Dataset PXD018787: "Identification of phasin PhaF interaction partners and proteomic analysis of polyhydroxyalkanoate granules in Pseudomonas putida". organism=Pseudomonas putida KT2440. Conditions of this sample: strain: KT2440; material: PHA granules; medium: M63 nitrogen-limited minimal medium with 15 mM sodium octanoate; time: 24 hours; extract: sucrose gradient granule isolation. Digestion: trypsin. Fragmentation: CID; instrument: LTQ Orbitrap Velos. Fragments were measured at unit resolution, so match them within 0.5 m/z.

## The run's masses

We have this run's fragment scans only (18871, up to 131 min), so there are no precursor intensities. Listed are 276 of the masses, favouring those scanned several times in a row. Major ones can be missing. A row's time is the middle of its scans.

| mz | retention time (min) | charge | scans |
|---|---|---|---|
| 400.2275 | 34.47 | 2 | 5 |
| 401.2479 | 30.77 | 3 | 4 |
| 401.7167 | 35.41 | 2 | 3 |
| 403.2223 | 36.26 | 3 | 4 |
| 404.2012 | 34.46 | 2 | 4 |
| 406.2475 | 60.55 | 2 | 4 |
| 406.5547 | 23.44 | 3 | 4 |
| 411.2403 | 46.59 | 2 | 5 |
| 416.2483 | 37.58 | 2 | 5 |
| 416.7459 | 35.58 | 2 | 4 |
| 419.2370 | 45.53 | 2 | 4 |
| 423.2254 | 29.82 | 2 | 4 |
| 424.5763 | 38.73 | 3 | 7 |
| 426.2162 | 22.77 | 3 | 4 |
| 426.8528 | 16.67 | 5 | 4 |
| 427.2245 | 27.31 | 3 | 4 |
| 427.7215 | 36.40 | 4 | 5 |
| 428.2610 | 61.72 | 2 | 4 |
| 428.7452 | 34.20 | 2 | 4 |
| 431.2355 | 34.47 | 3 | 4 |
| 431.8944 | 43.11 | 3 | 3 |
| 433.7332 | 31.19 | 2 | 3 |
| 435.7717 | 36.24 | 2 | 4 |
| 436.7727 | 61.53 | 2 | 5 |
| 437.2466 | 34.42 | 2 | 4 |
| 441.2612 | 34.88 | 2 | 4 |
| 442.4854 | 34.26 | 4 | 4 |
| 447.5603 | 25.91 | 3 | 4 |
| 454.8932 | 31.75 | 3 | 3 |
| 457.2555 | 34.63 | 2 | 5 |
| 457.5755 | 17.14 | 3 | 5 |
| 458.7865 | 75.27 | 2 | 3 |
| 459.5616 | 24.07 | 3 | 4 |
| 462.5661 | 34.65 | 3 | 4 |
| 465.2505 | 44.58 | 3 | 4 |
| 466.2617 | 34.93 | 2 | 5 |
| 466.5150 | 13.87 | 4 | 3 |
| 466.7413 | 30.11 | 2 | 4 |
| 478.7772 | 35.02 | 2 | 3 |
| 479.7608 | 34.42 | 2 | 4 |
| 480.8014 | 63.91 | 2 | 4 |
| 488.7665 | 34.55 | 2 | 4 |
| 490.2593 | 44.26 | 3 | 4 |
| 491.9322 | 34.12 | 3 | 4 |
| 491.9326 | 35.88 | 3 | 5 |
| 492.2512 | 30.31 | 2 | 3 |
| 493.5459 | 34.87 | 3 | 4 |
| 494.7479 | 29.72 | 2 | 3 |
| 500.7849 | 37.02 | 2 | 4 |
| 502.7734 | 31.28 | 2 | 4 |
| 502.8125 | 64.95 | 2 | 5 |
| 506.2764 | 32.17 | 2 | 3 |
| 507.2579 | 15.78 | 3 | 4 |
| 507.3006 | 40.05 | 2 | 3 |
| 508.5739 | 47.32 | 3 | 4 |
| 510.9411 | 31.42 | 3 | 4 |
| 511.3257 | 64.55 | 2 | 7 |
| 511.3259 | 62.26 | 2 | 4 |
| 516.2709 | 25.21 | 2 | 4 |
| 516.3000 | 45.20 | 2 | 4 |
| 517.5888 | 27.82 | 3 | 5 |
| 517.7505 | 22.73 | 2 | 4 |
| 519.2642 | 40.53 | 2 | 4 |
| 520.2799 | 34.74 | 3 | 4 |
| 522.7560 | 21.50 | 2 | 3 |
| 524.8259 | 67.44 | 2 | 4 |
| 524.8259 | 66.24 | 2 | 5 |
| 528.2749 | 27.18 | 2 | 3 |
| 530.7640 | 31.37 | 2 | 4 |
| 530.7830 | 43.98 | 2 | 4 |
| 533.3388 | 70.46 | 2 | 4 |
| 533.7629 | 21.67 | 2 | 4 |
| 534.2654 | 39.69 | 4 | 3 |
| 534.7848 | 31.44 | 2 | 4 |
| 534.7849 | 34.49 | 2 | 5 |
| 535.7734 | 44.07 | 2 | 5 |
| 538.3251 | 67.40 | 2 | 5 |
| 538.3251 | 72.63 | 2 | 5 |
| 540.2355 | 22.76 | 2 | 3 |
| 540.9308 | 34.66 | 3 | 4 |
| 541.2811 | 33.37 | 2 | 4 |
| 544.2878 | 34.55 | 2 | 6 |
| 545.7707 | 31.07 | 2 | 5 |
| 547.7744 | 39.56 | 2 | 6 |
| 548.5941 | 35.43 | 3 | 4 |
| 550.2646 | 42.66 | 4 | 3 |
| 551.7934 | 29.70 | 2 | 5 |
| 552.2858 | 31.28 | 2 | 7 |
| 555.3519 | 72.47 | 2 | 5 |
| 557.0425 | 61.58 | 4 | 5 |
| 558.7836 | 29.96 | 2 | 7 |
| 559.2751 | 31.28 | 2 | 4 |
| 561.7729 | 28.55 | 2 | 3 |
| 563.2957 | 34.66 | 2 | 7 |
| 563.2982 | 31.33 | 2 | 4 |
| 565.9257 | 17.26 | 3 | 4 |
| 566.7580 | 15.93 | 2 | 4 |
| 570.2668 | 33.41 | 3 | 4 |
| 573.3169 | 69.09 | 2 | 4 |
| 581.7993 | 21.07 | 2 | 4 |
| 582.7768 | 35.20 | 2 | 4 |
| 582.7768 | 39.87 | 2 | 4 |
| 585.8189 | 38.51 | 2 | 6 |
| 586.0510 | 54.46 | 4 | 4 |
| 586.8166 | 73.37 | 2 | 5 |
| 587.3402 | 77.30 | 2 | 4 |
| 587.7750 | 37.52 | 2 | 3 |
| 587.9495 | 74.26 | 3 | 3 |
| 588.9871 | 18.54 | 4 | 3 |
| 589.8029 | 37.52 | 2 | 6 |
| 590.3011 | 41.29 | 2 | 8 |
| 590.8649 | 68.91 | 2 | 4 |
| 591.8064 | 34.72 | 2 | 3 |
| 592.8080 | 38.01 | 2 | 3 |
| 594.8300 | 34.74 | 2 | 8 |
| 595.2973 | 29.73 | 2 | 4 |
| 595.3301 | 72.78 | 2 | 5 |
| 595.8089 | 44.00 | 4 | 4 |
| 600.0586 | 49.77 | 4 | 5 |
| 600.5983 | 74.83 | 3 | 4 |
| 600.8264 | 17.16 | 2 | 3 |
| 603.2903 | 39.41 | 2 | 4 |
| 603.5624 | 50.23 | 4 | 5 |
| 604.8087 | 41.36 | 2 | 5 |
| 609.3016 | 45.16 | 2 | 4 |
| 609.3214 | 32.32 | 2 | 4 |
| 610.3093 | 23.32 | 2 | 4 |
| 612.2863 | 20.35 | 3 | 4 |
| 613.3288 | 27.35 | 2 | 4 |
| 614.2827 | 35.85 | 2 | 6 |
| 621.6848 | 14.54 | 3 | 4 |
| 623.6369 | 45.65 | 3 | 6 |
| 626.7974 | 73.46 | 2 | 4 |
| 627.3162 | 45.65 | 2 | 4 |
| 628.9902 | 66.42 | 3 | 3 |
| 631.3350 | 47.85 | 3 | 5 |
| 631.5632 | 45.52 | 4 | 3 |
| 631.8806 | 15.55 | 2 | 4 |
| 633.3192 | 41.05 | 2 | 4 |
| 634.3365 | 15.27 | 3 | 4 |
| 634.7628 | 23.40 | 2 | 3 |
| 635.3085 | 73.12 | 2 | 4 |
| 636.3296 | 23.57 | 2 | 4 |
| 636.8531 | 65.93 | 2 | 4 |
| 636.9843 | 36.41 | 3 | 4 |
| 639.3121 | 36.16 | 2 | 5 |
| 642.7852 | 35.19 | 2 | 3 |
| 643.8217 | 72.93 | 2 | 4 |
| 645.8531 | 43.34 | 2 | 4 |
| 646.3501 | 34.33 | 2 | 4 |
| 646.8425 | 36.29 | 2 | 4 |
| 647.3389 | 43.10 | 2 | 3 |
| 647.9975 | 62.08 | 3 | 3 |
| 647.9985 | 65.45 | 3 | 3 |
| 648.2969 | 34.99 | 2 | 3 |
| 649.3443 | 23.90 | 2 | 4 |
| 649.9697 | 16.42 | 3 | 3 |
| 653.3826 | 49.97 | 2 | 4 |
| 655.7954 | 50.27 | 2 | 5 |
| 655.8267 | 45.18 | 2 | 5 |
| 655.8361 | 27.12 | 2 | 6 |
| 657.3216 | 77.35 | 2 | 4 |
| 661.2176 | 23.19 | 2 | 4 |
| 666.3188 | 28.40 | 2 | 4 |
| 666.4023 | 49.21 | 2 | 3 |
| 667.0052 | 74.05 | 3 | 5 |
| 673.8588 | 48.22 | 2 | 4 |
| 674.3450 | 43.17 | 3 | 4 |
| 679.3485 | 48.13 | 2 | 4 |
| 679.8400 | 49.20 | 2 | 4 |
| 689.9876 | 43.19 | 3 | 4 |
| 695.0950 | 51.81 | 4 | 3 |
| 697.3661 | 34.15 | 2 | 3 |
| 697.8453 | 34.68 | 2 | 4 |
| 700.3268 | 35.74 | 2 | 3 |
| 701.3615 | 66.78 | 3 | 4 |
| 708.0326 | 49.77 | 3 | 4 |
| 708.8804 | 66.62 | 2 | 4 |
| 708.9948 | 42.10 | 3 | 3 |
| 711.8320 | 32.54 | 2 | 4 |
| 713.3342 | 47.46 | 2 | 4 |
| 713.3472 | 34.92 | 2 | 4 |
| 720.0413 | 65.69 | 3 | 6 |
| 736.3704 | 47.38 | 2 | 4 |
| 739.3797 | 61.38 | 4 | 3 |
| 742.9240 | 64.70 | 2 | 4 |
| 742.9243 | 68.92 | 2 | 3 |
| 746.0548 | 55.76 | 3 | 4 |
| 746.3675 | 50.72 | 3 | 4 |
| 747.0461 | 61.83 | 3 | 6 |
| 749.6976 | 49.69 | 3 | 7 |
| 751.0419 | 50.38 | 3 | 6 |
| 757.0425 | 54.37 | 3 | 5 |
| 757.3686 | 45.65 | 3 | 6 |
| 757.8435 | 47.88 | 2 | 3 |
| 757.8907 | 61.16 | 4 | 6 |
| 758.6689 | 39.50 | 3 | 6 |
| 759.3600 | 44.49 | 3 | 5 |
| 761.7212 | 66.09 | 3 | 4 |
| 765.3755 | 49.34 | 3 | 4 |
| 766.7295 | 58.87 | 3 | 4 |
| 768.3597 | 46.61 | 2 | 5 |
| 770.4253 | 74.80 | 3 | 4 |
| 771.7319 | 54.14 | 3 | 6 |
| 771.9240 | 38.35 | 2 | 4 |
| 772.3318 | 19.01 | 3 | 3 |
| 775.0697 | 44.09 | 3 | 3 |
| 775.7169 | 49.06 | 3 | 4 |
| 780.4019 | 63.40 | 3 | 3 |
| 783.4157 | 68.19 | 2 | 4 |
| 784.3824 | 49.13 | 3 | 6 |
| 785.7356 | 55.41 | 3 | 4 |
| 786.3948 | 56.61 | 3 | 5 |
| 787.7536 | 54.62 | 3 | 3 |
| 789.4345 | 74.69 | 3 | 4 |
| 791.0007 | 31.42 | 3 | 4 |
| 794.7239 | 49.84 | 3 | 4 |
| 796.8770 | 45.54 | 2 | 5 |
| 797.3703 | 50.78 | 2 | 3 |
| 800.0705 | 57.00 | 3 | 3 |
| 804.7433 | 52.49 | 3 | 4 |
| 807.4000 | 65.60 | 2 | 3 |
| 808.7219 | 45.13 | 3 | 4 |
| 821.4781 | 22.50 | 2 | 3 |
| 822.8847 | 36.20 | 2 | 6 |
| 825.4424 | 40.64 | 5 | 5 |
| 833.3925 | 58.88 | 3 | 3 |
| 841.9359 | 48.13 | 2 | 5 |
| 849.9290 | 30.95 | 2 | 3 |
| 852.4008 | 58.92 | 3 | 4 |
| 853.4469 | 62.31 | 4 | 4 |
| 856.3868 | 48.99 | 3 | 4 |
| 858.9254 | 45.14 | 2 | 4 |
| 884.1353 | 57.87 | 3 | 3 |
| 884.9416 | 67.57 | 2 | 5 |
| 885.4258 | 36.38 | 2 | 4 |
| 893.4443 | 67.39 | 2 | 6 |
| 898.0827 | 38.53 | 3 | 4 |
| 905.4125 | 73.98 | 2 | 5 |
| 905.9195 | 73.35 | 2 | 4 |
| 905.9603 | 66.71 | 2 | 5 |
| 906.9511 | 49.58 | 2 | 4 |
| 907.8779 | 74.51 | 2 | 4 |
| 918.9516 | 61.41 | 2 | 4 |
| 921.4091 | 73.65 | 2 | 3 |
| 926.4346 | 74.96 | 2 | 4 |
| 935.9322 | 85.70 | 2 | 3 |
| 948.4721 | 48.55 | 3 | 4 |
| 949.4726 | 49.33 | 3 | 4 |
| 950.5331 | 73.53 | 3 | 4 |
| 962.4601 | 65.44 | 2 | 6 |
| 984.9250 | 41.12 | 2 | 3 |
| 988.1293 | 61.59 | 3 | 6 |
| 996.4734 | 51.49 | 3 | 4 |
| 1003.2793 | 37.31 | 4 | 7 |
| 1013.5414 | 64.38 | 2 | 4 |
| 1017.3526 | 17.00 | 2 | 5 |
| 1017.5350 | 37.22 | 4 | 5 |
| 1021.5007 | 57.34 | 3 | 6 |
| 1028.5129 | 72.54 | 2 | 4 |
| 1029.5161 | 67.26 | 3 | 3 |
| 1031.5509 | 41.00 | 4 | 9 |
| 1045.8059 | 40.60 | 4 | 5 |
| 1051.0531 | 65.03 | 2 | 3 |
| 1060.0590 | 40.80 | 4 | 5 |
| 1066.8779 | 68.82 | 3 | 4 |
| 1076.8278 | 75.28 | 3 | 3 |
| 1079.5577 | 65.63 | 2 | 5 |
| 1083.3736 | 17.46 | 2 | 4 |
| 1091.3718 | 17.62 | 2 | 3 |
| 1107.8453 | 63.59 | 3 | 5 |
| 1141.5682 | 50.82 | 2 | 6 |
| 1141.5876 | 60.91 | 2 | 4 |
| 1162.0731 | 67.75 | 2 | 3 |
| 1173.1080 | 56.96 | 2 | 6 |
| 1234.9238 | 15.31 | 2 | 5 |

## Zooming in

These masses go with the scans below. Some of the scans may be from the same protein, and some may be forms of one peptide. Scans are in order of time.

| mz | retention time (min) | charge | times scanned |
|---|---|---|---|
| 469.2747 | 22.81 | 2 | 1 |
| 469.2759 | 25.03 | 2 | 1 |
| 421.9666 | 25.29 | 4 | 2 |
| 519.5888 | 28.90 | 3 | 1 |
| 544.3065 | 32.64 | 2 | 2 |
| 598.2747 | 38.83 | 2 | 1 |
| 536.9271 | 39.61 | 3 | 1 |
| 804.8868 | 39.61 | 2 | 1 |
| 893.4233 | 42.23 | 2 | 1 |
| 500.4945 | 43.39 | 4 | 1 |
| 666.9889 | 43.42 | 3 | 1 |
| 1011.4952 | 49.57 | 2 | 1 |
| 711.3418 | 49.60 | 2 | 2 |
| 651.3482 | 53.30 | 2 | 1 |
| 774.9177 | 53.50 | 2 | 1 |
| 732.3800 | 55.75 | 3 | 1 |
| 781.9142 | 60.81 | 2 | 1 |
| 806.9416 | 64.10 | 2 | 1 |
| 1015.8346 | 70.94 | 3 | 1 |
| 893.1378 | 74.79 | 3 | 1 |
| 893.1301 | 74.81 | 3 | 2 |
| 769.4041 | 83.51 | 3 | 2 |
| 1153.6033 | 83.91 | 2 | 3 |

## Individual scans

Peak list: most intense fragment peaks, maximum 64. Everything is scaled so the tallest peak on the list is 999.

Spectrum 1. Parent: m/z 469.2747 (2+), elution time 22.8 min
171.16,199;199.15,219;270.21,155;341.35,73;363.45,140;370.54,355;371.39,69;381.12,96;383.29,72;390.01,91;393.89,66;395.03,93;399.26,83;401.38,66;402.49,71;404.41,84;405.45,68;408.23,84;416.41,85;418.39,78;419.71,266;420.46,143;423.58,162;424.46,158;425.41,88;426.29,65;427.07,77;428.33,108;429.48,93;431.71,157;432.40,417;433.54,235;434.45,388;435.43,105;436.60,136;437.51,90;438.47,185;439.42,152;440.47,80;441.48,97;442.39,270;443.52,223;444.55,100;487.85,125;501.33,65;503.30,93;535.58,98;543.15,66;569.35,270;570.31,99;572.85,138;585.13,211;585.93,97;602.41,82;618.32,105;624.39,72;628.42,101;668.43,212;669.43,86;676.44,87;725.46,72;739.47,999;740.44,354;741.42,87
What it could be: {"VVAVLH(+57.02)DK": "toss-up", "VVAVLHD(+57.02)K": "long shot"}
Fragment annotation (top candidate): a2 171.16 | b2 199.15 | b3 270.21 | a4 341.35 | y6(2+) 370.54 | y4 569.35 | y4 13C 570.31 | y5 668.43 | y5 13C 669.43 | b6 676.44 | y6 739.47 | y6 13C 740.44

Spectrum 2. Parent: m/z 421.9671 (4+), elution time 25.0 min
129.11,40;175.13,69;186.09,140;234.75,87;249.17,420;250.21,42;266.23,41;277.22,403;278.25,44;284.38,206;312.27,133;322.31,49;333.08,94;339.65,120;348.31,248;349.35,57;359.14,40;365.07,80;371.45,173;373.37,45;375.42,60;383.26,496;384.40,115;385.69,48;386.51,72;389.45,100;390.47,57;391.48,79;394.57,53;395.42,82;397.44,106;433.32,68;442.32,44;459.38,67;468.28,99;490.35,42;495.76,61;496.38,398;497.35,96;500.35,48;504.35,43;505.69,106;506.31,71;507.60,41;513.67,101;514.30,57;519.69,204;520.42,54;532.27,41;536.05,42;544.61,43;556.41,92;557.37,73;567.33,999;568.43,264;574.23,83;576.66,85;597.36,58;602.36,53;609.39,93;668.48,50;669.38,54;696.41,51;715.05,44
What it could be: {"KAGSDDTDKVAEAIHK": "near certain"}
Fragment annotation: y4(2+) 234.75 | y2 284.38 | y10(3+) 371.45 | y3 397.44 | b5 459.38 | y4 or b14(3+) 468.28 | y14(3+) 496.38 | y10(2+) or b6-18 556.41 | b6 574.23 | y5 597.36 | b12(2+) 609.39 | y6 668.48 | y13(2+) 715.05

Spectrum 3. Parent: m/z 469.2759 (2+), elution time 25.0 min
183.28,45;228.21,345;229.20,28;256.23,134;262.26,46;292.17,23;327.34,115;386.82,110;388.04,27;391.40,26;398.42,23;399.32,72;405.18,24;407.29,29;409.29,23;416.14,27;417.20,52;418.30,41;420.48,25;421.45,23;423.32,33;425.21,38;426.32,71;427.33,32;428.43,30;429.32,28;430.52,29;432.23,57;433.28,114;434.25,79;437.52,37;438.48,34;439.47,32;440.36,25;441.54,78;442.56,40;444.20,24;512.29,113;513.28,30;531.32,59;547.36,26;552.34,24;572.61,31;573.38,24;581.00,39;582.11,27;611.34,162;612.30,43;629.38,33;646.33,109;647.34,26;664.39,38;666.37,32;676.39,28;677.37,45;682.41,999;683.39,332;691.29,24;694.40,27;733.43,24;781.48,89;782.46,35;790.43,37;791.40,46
What it could be: {"(+57.02)-VVAVLHDK": "likely"}
Fragment annotation: a2 228.21 | b2 256.23 | y2 262.26 | b3 327.34 | y3 399.32 | b4 426.32 | y4 512.29 | y4 13C 513.28 | y5 611.34 | y5 13C 612.30 | y6-18 664.39 | b6 676.39 | y6 682.41 | y6 13C 683.39 | y7 781.48 | y7 13C 782.46 | b7 791.40

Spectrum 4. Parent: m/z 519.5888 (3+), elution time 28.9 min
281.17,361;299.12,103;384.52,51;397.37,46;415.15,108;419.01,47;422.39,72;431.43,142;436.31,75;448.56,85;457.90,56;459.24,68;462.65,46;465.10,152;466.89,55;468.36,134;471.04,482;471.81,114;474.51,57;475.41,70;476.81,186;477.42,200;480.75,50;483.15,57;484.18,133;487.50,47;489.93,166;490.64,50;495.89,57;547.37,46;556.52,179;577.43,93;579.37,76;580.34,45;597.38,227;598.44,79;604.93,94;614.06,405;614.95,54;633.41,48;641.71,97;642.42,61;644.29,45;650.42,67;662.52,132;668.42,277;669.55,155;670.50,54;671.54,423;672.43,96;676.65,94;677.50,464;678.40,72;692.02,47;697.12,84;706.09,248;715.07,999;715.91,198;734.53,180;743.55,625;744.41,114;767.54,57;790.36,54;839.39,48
Compared with scan 2, this peptide measures about 128.09 Da lighter. The peaks in common include that scan's y3, y5, y6 and y13(2+).
What it could be: {"AGSDDTDKVAEAIHK": "near certain"}
Fragment annotation: y7(2+) 384.52 | y3 397.37 | y8(2+) 448.56 | y4 468.36 | b14(3+) 471.04 | b10(2+) 480.75 | y10(2+) 556.52 | y5-18 579.37 | y5 597.38 | y5 13C 598.44 | y11(2+) 614.06 | y6-18 650.42 | y12-18(2+) or b7 662.52 | y6 668.42 | y6 13C 669.55 | y12(2+) 671.54 | b14(2+) or y13-18(2+) 706.09 | y13(2+) 715.07 | y14(2+) 743.55 | y7 767.54 | b8 790.36

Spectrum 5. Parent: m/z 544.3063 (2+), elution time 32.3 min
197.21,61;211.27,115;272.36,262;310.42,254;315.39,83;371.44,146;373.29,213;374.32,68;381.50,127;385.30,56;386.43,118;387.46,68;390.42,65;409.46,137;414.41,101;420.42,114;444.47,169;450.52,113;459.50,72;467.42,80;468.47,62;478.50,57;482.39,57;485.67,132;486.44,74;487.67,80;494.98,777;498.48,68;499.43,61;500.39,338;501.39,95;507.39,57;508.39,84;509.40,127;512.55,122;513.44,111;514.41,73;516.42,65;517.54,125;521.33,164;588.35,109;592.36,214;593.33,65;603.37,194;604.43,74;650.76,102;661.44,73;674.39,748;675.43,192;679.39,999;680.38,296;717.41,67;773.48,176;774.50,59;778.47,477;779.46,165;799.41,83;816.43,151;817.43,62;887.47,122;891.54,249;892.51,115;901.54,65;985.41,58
What it could be: {"VPLVSATGSTR": "near certain"}
Fragment annotation: b2 197.21 | b4 409.46 | y4 420.42 | b5-18 478.50 | y10(2+) 494.98 | y5 521.33 | y6 592.36 | y6 13C 593.33 | y7-18 661.44 | y7 679.39 | y7 13C 680.38 | y8 778.47 | y8 13C 779.46 | y9 891.54 | y9 13C 892.51

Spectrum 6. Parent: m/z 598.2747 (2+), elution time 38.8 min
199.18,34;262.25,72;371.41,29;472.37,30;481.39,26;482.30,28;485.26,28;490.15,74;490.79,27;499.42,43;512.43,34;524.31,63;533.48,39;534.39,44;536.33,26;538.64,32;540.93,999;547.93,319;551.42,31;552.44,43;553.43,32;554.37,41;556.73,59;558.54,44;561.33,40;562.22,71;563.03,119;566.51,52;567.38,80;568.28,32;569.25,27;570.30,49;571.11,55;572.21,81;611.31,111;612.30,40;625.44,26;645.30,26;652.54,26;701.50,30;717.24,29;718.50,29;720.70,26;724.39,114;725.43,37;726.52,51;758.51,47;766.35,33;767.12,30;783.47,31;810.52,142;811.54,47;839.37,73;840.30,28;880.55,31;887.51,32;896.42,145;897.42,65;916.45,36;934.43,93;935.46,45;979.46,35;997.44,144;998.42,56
What it could be: {"TPTGDLSFDDK": "near certain"}
Fragment annotation: b2 199.18 | y2 262.25 | b5 472.37 | y4 524.31 | y10(2+) 547.93 | b6-18 567.38 | b6-18 13C 568.28 | y5 611.31 | y5 13C 612.30 | y6 724.39 | y6 13C 725.43 | y7 839.37 | y7 13C 840.30 | y8 896.42 | y8 13C 897.42 | b9-18 916.45 | b9 934.43 | b9 13C 935.46 | y9-18 979.46 | y9 997.44 | y9 13C 998.42

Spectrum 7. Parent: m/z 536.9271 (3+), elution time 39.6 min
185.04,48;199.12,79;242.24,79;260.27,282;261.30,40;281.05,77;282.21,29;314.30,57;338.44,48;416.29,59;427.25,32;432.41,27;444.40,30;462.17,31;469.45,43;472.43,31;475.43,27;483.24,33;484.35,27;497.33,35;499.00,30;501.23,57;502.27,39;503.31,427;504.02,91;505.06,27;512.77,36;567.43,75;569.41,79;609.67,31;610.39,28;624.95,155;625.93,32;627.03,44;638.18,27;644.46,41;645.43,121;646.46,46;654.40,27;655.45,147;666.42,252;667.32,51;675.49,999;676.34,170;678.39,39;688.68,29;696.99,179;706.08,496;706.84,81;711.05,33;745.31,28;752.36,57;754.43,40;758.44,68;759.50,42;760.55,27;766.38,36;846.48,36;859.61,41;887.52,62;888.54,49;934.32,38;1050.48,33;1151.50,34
Against scan 6, the neutral mass is about 413.22 Da heavier. The peaks in common include that scan's b2 and b5. Moved by the same mass, divided by the ion's charge: scan 6's y10(2+) to 754.43 (y14(2+) here).
What it could be: {"TPTGDLSFDDKGDLK": "near certain"}
Fragment annotation: b2 199.12 | y2-18 242.24 | y2 260.27 | y4 432.41 | y8(2+) 469.45 | b5 472.43 | y14(3+) 503.31 | y9-18(2+) 504.02 | y9(2+) 512.77 | b6-18 567.43 | y10(2+) 569.41 | y11(2+) 627.03 | y12(2+) 655.45 | b13-18(2+) 666.42 | y6 or b13(2+) 675.49 | y13-18(2+) 696.99 | y13(2+) 706.08 | y14(2+) 754.43

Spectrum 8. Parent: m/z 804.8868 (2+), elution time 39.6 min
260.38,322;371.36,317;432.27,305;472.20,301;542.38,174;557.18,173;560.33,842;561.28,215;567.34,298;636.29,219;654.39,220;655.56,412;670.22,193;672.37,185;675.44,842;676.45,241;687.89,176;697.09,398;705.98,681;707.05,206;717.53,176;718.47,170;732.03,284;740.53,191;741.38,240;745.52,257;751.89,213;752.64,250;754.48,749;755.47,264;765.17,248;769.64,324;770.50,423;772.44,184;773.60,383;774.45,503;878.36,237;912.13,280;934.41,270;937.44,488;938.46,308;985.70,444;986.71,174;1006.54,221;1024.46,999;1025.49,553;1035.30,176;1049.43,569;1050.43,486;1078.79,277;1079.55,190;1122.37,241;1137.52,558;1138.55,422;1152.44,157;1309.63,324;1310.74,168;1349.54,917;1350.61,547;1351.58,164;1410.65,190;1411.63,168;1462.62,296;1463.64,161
Same neutral mass as scan 7, at another charge and at about the same time. The peaks in common include scan 7's b5, y2, y4, y12(2+), y13(2+) and y14(2+).
What it could be: {"TPTGDLSFDDKGDLK": "near certain"}
Fragment annotation: y2 260.38 | y4 432.27 | b5 472.20 | y5-18 542.38 | y5 560.33 | y5 13C 561.28 | b6-18 567.34 | b7-18 654.39 | y12(2+) 655.56 | b7 672.37 | y6 675.44 | y6 13C 676.45 | y13(2+) 705.98 | b14(2+) 732.03 | y14-18(2+) 745.52 | y14(2+) 754.48 | y7-18 772.44 | b9 934.41 | y8 937.44 | y8 13C 938.46 | y9-18 1006.54 | y9 1024.46 | y9 13C 1025.49 | b10 1049.43 | y10 1137.52 | y10 13C 1138.55 | y12 1309.63 | y12 13C 1310.74 | b13 1349.54 | b13 13C 1350.61 | y13 1410.65 | y13 13C 1411.63 | b14 1462.62 | b14 13C 1463.64

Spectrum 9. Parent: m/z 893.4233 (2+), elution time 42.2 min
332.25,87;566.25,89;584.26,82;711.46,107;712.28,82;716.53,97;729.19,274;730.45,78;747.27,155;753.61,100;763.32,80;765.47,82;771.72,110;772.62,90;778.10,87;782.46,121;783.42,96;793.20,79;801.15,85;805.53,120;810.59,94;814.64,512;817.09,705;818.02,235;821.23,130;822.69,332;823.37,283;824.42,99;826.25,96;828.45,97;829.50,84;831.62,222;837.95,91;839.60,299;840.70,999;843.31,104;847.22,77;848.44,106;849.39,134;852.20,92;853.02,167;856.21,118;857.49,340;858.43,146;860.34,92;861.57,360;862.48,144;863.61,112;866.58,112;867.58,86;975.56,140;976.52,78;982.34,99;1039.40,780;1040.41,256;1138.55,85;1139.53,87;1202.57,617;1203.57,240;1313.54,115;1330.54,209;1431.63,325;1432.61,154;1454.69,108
What it could be: {"TGPVTQYGD(+57.02)M(+15.99)QFIGAK": "toss-up", "TGPVTQYGDM(+15.99)QFIGAK(+57.02)": "long shot"}
Fragment annotation (top candidate): b6-18 566.25 | b6 584.26 | y12(2+) 716.53 | b7-17 730.45 | b7 747.27 | y7-17 793.20 | y14(2+) 814.64 | y8 982.34 | y9 1039.40 | y9 13C 1040.41 | y10 1202.57 | y10 13C 1203.57 | y11-17 1313.54 | y11 1330.54 | y12 1431.63 | y12 13C 1432.61

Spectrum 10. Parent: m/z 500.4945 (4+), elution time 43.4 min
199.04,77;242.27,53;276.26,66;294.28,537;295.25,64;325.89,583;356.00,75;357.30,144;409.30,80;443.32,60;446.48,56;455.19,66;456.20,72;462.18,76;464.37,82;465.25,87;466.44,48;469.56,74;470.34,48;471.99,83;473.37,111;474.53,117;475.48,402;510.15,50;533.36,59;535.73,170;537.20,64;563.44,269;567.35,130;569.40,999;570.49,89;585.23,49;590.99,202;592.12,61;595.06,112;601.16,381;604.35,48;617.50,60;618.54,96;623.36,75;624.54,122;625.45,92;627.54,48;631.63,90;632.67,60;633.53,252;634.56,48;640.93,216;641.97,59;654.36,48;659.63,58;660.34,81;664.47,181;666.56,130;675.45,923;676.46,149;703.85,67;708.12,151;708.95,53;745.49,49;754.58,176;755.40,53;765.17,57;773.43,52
Against scan 7, the neutral mass is about 390.19 Da heavier. Shared peaks include that scan's b2. Shifted by that mass, divided by the ion's charge: scan 7's y8(2+) to 664.47 (y11(2+) here), y9(2+) to 708.12 (y12(2+) here).
What it could be: {"TPTGDLSFDDKGDLKDFK": "near certain"}
Fragment annotation: b2 199.04 | y2 294.28 | y5(2+) 325.89 | b4 357.30 | y3 409.30 | y9(2+) 533.36 | y4 537.20 | b6-18 or y15(3+) 567.35 | b16(3+) 569.40 | b6 585.23 | y10(2+) 590.99 | y16(3+) 601.16 | b7-18 654.36 | y11(2+) 664.47 | b13(2+) 675.45 | y12(2+) 708.12

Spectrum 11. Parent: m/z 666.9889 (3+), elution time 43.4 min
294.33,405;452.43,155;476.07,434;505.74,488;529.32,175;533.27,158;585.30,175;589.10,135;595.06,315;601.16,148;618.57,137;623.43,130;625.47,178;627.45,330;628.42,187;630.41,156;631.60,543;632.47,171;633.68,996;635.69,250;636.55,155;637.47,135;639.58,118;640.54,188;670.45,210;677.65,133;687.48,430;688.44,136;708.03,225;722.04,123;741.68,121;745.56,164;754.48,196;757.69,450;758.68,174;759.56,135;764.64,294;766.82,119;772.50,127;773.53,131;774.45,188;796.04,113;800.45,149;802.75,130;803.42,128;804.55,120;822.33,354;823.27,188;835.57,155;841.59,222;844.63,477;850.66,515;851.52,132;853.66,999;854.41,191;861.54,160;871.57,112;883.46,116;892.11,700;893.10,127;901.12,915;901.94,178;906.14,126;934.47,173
The same neutral mass as scan 10, in a different charge state and at about the same time. The peaks in common include that scan's b6, y2, y9(2+) and y12(2+).
What it could be: {"TPTGDLSFDDKGDLKDFK": "near certain"}
Fragment annotation: y2 294.33 | y8(2+) 476.07 | y9(2+) 533.27 | b6 585.30 | y17(3+) 633.68 | y12(2+) 708.03 | y13(2+) 764.64 | b15(2+) 796.04 | y7 or y14(2+) 822.33 | b16-18(2+) 844.63 | y15(2+) 850.66 | b16(2+) 853.66 | y16(2+) 901.12 | b9 934.47

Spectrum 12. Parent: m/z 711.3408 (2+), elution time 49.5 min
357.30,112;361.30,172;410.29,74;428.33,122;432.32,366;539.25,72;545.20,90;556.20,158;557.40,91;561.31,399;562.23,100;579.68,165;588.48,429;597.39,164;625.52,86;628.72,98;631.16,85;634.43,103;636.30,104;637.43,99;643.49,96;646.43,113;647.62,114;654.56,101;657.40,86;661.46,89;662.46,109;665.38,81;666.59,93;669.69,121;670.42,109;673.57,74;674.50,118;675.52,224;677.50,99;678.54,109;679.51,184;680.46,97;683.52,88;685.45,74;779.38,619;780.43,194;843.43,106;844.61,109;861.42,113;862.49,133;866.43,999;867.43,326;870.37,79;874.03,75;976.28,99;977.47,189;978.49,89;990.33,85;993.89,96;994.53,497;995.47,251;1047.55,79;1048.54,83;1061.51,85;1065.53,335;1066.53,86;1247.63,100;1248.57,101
What it could be: {"IDQAQSAFEAWR": "near certain"}
Fragment annotation: b3 357.30 | y2 361.30 | b4-18 410.29 | b4 428.33 | y3 432.32 | b5-17 539.25 | b5 556.20 | y4 561.31 | y4 13C 562.23 | y10-18(2+) 588.48 | y10(2+) 597.39 | y6 779.38 | y6 13C 780.43 | b8-18 843.43 | b8 861.42 | y7 866.43 | y7 13C 867.43 | y8-17 977.47 | y8-17 13C 978.49 | b9 990.33 | y8 994.53 | y8 13C 995.47 | y9-18 1047.55 | y9-17 1048.54 | b10 1061.51 | y9 1065.53 | y9 13C 1066.53 | b11 1247.63

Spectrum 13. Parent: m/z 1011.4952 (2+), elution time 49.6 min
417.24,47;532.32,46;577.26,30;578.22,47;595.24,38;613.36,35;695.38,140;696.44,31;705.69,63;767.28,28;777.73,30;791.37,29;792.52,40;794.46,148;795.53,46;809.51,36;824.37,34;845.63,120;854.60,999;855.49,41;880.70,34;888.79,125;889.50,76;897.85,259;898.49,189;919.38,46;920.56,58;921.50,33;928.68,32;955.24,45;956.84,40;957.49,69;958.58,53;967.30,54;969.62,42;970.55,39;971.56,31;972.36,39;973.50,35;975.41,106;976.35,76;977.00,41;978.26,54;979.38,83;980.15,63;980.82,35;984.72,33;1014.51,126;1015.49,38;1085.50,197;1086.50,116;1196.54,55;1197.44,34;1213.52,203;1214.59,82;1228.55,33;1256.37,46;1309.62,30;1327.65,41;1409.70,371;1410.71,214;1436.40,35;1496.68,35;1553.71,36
What it could be: {"INSPGGSPVQAGYVYDEIR": "near certain"}
Fragment annotation: y3 417.24 | y4 532.32 | b7-18 595.24 | b7 613.36 | y5 695.38 | y5 13C 696.44 | b9-18 791.37 | y6 794.46 | y6 13C 795.53 | b9 809.51 | y16-18(2+) 845.63 | y16(2+) 854.60 | y17(2+) 897.85 | b10-18 919.38 | b10-17 920.56 | b10-17 13C 921.50 | y7 957.49 | y7 13C 958.58 | y8 1014.51 | y8 13C 1015.49 | y9 1085.50 | y9 13C 1086.50 | y10-17 1196.54 | y10-17 13C 1197.44 | y10 1213.52 | y10 13C 1214.59 | b13 1228.55 | b14-18 1309.62 | b14 1327.65 | y12 1409.70 | y12 13C 1410.71 | y13 1496.68 | y14 1553.71

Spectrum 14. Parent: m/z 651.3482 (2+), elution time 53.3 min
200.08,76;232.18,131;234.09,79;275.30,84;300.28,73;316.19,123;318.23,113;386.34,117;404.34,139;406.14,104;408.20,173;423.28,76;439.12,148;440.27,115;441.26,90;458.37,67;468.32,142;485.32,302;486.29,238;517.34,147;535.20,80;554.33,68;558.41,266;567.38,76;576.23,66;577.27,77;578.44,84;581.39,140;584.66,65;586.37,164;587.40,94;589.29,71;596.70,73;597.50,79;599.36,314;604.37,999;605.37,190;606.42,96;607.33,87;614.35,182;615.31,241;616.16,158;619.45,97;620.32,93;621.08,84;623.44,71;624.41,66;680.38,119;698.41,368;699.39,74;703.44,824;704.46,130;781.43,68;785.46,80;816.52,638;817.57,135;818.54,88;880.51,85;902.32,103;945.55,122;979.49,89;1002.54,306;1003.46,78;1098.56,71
What it could be: {"ADLGELVSIEAGK": "near certain"}
Fragment annotation: y3 275.30 | b3 300.28 | y4-18 386.34 | y4 404.34 | a5 458.37 | b5-18 468.32 | b5 486.29 | y5 517.34 | y11(2+) 558.41 | b6-18 581.39 | y6-18 586.37 | b6 599.36 | y6 604.37 | y6 13C 605.37 | b7-18 680.38 | b7 698.41 | b7 13C 699.39 | y7 703.44 | y7 13C 704.46 | b8 785.46 | y8 816.52 | y8 13C 817.57 | b9-18 880.51 | y9 945.55 | y10 1002.54 | y10 13C 1003.46 | b11 1098.56

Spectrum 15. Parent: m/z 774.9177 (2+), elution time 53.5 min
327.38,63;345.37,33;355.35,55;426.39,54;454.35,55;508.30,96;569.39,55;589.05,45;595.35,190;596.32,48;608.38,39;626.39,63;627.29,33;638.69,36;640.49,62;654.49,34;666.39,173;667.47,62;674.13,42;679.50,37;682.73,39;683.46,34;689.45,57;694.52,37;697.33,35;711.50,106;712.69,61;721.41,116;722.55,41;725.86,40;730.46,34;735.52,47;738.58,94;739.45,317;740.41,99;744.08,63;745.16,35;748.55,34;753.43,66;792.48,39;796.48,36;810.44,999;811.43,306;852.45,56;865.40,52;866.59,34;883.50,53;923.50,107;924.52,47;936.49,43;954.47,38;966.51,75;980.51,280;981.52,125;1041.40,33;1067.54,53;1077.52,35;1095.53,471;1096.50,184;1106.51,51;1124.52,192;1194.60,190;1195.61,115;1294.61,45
What it could be: {"ALGLVDGLGSASYVAR": "near certain"}
Fragment annotation: y3 345.37 | b4 355.35 | a5 426.39 | b5 454.35 | y4 508.30 | b6 569.39 | y5 595.35 | y5 13C 596.32 | b7-18 608.38 | b7 626.39 | b7 13C 627.29 | y13(2+) 654.49 | y6 666.39 | y6 13C 667.47 | a8 711.50 | b8-18 721.41 | b8-18 13C 722.55 | b8 739.45 | b8 13C 740.41 | y7 753.43 | y8-18 792.48 | b9 796.48 | y8 810.44 | y8 13C 811.43 | b10-18 865.40 | b10-18 13C 866.59 | b10 883.50 | y9 923.50 | y9 13C 924.52 | b11-18 936.49 | b11 954.47 | y10 980.51 | y10 13C 981.52 | y11-18 1077.52 | y11 1095.53 | y11 13C 1096.50 | y12 1194.60 | y12 13C 1195.61

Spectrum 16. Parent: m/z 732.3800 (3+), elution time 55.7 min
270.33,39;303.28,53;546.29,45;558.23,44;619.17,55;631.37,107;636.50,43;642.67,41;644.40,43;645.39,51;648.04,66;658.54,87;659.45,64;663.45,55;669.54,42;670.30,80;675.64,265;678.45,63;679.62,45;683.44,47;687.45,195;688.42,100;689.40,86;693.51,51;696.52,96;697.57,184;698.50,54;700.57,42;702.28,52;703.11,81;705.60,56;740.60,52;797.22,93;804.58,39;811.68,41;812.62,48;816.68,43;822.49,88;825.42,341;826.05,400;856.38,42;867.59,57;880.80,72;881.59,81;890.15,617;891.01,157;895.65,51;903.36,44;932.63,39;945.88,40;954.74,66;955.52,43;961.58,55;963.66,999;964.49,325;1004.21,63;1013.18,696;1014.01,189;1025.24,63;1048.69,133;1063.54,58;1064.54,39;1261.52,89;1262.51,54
What it could be: {"VAVFEGLNAGDKD(+57.02)FSSIIQK": "long shot", "VAVFEGLNAGD(+57.02)KDFSSIIQK": "long shot", "VAVFEGLNAGDK(+57.02)DFSSIIQK": "long shot"}
Fragment annotation (top candidate): b3 270.33 | b5 546.29 | y11(2+) 648.04 | y6 or y18(3+) 675.64 | y12(2+) 683.44 | b13(2+) 687.45 | y13(2+) 740.60 | y14(2+) 797.22 | y7 822.49 | y15(2+) 825.42 | y16(2+) 890.15 | y17(2+) 963.66 | y18(2+) 1013.18 | b19(2+) 1025.24 | y19(2+) 1048.69

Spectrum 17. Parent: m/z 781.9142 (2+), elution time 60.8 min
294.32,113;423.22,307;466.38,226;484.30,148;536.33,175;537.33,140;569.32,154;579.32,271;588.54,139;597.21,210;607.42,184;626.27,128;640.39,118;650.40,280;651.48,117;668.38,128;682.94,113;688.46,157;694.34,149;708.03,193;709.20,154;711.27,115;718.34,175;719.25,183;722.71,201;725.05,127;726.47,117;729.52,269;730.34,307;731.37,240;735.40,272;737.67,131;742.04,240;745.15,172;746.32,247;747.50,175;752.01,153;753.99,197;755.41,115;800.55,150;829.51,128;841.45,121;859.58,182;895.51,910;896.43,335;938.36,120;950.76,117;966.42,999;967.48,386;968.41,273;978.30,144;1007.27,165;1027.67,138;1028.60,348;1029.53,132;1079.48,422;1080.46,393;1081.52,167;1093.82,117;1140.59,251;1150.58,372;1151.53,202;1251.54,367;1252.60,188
What it could be: {"TPLTALAC(+57.02)QALFEK": "near certain"}
Fragment annotation: y3 423.22 | b5 484.30 | y4 536.33 | a6 569.32 | b6-18 579.32 | b6 597.21 | y5 607.42 | y11(2+) 626.27 | a7 640.39 | b7-18 650.40 | b7-18 13C 651.48 | b7 668.38 | y12(2+) 682.94 | y6-17 718.34 | y6 735.40 | y7 895.51 | y7 13C 896.43 | y8 966.42 | y8 13C 967.48 | y9 1079.48 | b11 1140.59 | y10 1150.58 | y10 13C 1151.53 | y11 1251.54 | y11 13C 1252.60

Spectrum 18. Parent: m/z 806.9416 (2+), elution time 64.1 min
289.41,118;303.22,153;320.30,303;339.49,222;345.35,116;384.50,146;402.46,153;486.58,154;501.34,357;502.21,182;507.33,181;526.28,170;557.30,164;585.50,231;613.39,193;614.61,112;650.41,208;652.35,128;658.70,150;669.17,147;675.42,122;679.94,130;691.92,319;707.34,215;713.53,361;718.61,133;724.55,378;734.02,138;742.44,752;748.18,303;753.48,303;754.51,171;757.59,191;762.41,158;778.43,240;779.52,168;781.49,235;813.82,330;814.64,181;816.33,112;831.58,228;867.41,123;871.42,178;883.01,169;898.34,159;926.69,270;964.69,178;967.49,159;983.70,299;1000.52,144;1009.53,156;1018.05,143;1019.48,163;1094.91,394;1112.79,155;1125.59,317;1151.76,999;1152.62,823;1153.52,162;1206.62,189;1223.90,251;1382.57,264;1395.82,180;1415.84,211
What it could be: {"AFGDAPAGLAQLVIGGR": "near certain"}
Fragment annotation: y4 402.46 | y5 501.34 | y7-18 724.55 | y7 742.44 | b10 871.42 | y9 926.69 | y10 983.70 | b12 1112.79 | y12 1151.76 | y12 13C 1152.62

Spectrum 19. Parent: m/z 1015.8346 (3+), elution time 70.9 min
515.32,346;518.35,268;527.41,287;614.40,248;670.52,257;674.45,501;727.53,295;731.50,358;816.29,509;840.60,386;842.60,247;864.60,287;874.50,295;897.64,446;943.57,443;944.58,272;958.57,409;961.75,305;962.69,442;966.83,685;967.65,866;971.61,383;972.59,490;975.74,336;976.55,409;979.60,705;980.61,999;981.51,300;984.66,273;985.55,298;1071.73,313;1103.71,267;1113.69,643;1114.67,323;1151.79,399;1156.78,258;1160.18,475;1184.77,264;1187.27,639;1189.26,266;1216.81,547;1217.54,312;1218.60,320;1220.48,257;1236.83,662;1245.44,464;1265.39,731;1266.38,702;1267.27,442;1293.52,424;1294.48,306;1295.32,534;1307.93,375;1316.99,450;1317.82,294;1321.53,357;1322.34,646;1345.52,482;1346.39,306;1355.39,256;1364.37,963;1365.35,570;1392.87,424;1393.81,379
What it could be: unidentified

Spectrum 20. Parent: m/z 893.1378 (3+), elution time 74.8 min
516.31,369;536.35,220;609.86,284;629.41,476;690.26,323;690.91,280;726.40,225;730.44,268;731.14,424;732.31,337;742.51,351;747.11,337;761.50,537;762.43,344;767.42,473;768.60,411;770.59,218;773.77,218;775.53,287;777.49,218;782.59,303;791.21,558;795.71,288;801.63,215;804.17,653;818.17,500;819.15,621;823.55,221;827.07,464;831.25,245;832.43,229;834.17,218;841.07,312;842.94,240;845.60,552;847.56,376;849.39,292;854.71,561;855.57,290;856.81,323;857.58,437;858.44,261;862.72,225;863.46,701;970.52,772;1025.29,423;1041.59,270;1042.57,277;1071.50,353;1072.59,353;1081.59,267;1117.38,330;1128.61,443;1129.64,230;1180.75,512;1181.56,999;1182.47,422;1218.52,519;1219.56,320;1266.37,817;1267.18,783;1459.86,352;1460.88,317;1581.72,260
What it could be: {"ADGKDPSGPFVFPAYSAVELIAQGIK": "very likely"}
Fragment annotation: y5 516.31 | b11(2+) 536.35 | b12(2+) 609.86 | y6 629.41 | y14(2+) 730.44 | y7 742.51 | b15(2+) 775.53 | y15(2+) 804.17 | b16(2+) 819.15 | y24(3+) 831.25 | b17(2+) 854.71 | y9 970.52 | b20(2+) 1025.29 | y10 1041.59 | b11 1071.50 | b21(2+) 1081.59 | b22(2+) 1117.38 | y11 1128.61 | y11 13C 1129.64 | b23(2+) 1181.56 | b12 1218.52 | b12 13C 1219.56 | b25(2+) 1266.37 | y14 1459.86 | y14 13C 1460.88

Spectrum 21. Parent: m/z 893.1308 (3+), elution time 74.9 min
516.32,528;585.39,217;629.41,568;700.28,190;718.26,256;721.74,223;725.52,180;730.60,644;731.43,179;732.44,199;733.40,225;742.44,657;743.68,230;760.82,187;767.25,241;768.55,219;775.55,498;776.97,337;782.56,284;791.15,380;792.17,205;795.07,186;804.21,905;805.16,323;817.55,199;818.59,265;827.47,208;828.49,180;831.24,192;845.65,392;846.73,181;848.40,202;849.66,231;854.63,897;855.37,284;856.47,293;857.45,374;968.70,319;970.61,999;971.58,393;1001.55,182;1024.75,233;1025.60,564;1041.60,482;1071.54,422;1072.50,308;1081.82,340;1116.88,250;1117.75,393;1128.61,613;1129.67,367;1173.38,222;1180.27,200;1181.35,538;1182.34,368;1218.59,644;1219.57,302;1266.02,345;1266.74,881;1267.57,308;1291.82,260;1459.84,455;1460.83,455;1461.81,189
Same precursor as scan 20 and at about the same time. The peaks in common include that scan's y7, y9, y10, y11, y14, y14(2+), y15(2+) and y24(3+).
What it could be: {"ADGKDPSGPFVFPAYSAVELIAQGIK": "very likely"}
Fragment annotation: y5 516.32 | y6 629.41 | a8 700.28 | y7-17 725.52 | y14(2+) 730.60 | y7 742.44 | b15(2+) 775.55 | y15-18(2+) 795.07 | y15(2+) 804.21 | y24(3+) 831.24 | b17(2+) 854.63 | b19(2+) 968.70 | y9 970.61 | y9 13C 971.58 | y10 1041.60 | b11 1071.54 | b11 13C 1072.50 | b21(2+) 1081.82 | b22(2+) 1116.88 | y11 1128.61 | y11 13C 1129.67 | b23(2+) 1181.35 | b12 1218.59 | b12 13C 1219.57 | b25(2+) 1266.02 | y12 1291.82 | y14 1459.84 | y14 13C 1460.83

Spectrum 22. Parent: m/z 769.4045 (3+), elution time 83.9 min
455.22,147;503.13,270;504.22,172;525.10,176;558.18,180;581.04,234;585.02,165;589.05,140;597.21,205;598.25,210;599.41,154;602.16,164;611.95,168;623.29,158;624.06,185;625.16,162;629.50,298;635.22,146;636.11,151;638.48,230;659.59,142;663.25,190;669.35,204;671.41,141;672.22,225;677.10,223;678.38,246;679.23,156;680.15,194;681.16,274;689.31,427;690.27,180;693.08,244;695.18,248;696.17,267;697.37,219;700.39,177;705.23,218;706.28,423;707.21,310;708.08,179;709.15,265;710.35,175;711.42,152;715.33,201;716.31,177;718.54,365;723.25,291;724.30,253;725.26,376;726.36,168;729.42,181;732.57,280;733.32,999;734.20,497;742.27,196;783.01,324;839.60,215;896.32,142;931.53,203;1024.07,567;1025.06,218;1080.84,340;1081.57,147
Relative to scan 21, the neutral mass is about 371.18 Da lighter. Recurring here: scan 21's y6. Moved by the same mass, divided by the ion's charge: scan 21's b11 to 700.39 (b7 here), b19(2+) to 783.01 (b15(2+) here), b22(2+) to 931.53 (b18(2+) here), b25(2+) to 1080.84 (b21(2+) here).
What it could be: {"DPSGPFVFPAYSAVELIAQGIK": "toss-up"}
Fragment annotation: y6 629.50 | b7 700.39 | b14(2+) 718.54 | b15(2+) 783.01 | b16(2+) 839.60 | b18(2+) 931.53 | b20(2+) 1024.07 | b21(2+) 1080.84

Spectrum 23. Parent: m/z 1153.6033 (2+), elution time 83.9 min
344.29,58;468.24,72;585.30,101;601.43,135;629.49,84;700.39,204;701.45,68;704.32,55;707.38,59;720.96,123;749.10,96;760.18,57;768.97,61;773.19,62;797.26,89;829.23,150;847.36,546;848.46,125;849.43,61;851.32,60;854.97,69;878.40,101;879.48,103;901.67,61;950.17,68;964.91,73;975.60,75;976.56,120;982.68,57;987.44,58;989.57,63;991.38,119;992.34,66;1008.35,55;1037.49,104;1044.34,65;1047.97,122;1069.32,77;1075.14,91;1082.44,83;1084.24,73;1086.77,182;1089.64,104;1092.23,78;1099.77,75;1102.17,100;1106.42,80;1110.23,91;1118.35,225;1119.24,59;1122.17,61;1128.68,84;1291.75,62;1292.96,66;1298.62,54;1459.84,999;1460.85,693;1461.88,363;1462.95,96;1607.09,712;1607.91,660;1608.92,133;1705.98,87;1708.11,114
Relative to scan 21, the neutral mass is about 371.18 Da lighter. Recurring here: that scan's y6, y11, y12 and y14. Moved by the same mass: scan 21's b11 to 700.39 (b7 here), b12 to 847.36 (b8 here).
What it could be: {"DPSGPFVFPAYSAVELIAQGIK": "very likely"}
Fragment annotation: b6 601.43 | y6 629.49 | b7 700.39 | b7 13C 701.45 | b8 847.36 | b8 13C 848.46 | y18(2+) 975.60 | a10 987.44 | y20(2+) 1047.97 | y11 1128.68 | y12 1291.75 | y14 1459.84 | y14 13C 1460.85 | y15 1607.09 | y15 13C 1607.91 | y16 1705.98

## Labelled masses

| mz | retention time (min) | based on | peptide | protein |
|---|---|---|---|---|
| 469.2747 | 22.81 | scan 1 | VVAVLH(+57.02)DK (uncertain) | livK, if the peptide is right |
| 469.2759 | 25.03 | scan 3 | (+57.02)-VVAVLHDK (uncertain) | livK, if the peptide is right |
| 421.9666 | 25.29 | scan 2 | KAGSDDTDKVAEAIHK | livK |
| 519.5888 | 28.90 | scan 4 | AGSDDTDKVAEAIHK | livK |
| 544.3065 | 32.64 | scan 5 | VPLVSATGSTR | amaB |
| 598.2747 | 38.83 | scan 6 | TPTGDLSFDDK | livK |
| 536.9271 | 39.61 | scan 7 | TPTGDLSFDDKGDLK | livK |
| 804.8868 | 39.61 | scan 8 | TPTGDLSFDDKGDLK | livK |
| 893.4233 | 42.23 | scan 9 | TGPVTQYGD(+57.02)M(+15.99)QFIGAK (only a guess) | livK, if the peptide is right |
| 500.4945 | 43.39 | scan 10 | TPTGDLSFDDKGDLKDFK | livK |
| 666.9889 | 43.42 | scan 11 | TPTGDLSFDDKGDLKDFK | livK |
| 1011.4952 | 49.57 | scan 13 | INSPGGSPVQAGYVYDEIR | Peptidase (Q88LM2) |
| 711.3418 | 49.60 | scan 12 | IDQAQSAFEAWR | amaB |
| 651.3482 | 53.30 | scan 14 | ADLGELVSIEAGK | amaB |
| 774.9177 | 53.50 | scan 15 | ALGLVDGLGSASYVAR | Peptidase (Q88LM2) |
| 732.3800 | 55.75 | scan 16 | VAVFEGLNAGDKD(+57.02)FSSIIQK (only a guess) | livK, if the peptide is right |
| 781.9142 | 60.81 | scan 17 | TPLTALAC(+57.02)QALFEK | amaB |
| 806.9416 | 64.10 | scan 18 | AFGDAPAGLAQLVIGGR | amaB |
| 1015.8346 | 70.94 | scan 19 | unlabelled | - |
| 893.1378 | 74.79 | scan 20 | ADGKDPSGPFVFPAYSAVELIAQGIK | livK |
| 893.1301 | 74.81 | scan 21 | ADGKDPSGPFVFPAYSAVELIAQGIK | livK |
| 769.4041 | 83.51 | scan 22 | DPSGPFVFPAYSAVELIAQGIK (uncertain) | livK, if the peptide is right |
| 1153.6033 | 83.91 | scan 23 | DPSGPFVFPAYSAVELIAQGIK | livK |

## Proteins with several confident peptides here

- Scans 2, 4, 6, 7, 8, 10, 11, 20, 21 and 23: 7 peptides of Branched-chain amino acids ABC transporter-periplasmic leucine binding subunit (livK, Q88NR4). These scans cover residues 290-331 and 336-353 of its 371 residues. Scans 1, 3, 9, 16 and 22 may belong here too.
- Scans 5, 12, 14, 17 and 18: 5 peptides of aldehyde dehydrogenase (NAD(+)) (amaB, Q88CC3). These scans cover residues 47-58, 81-93, 178-191, 195-211 and 223-233 of its 496 residues.
- Scans 13 and 15: 2 peptides of Peptidase (PP_1908, Q88LM2). These scans cover residues 117-135 and 269-284 of its 329 residues.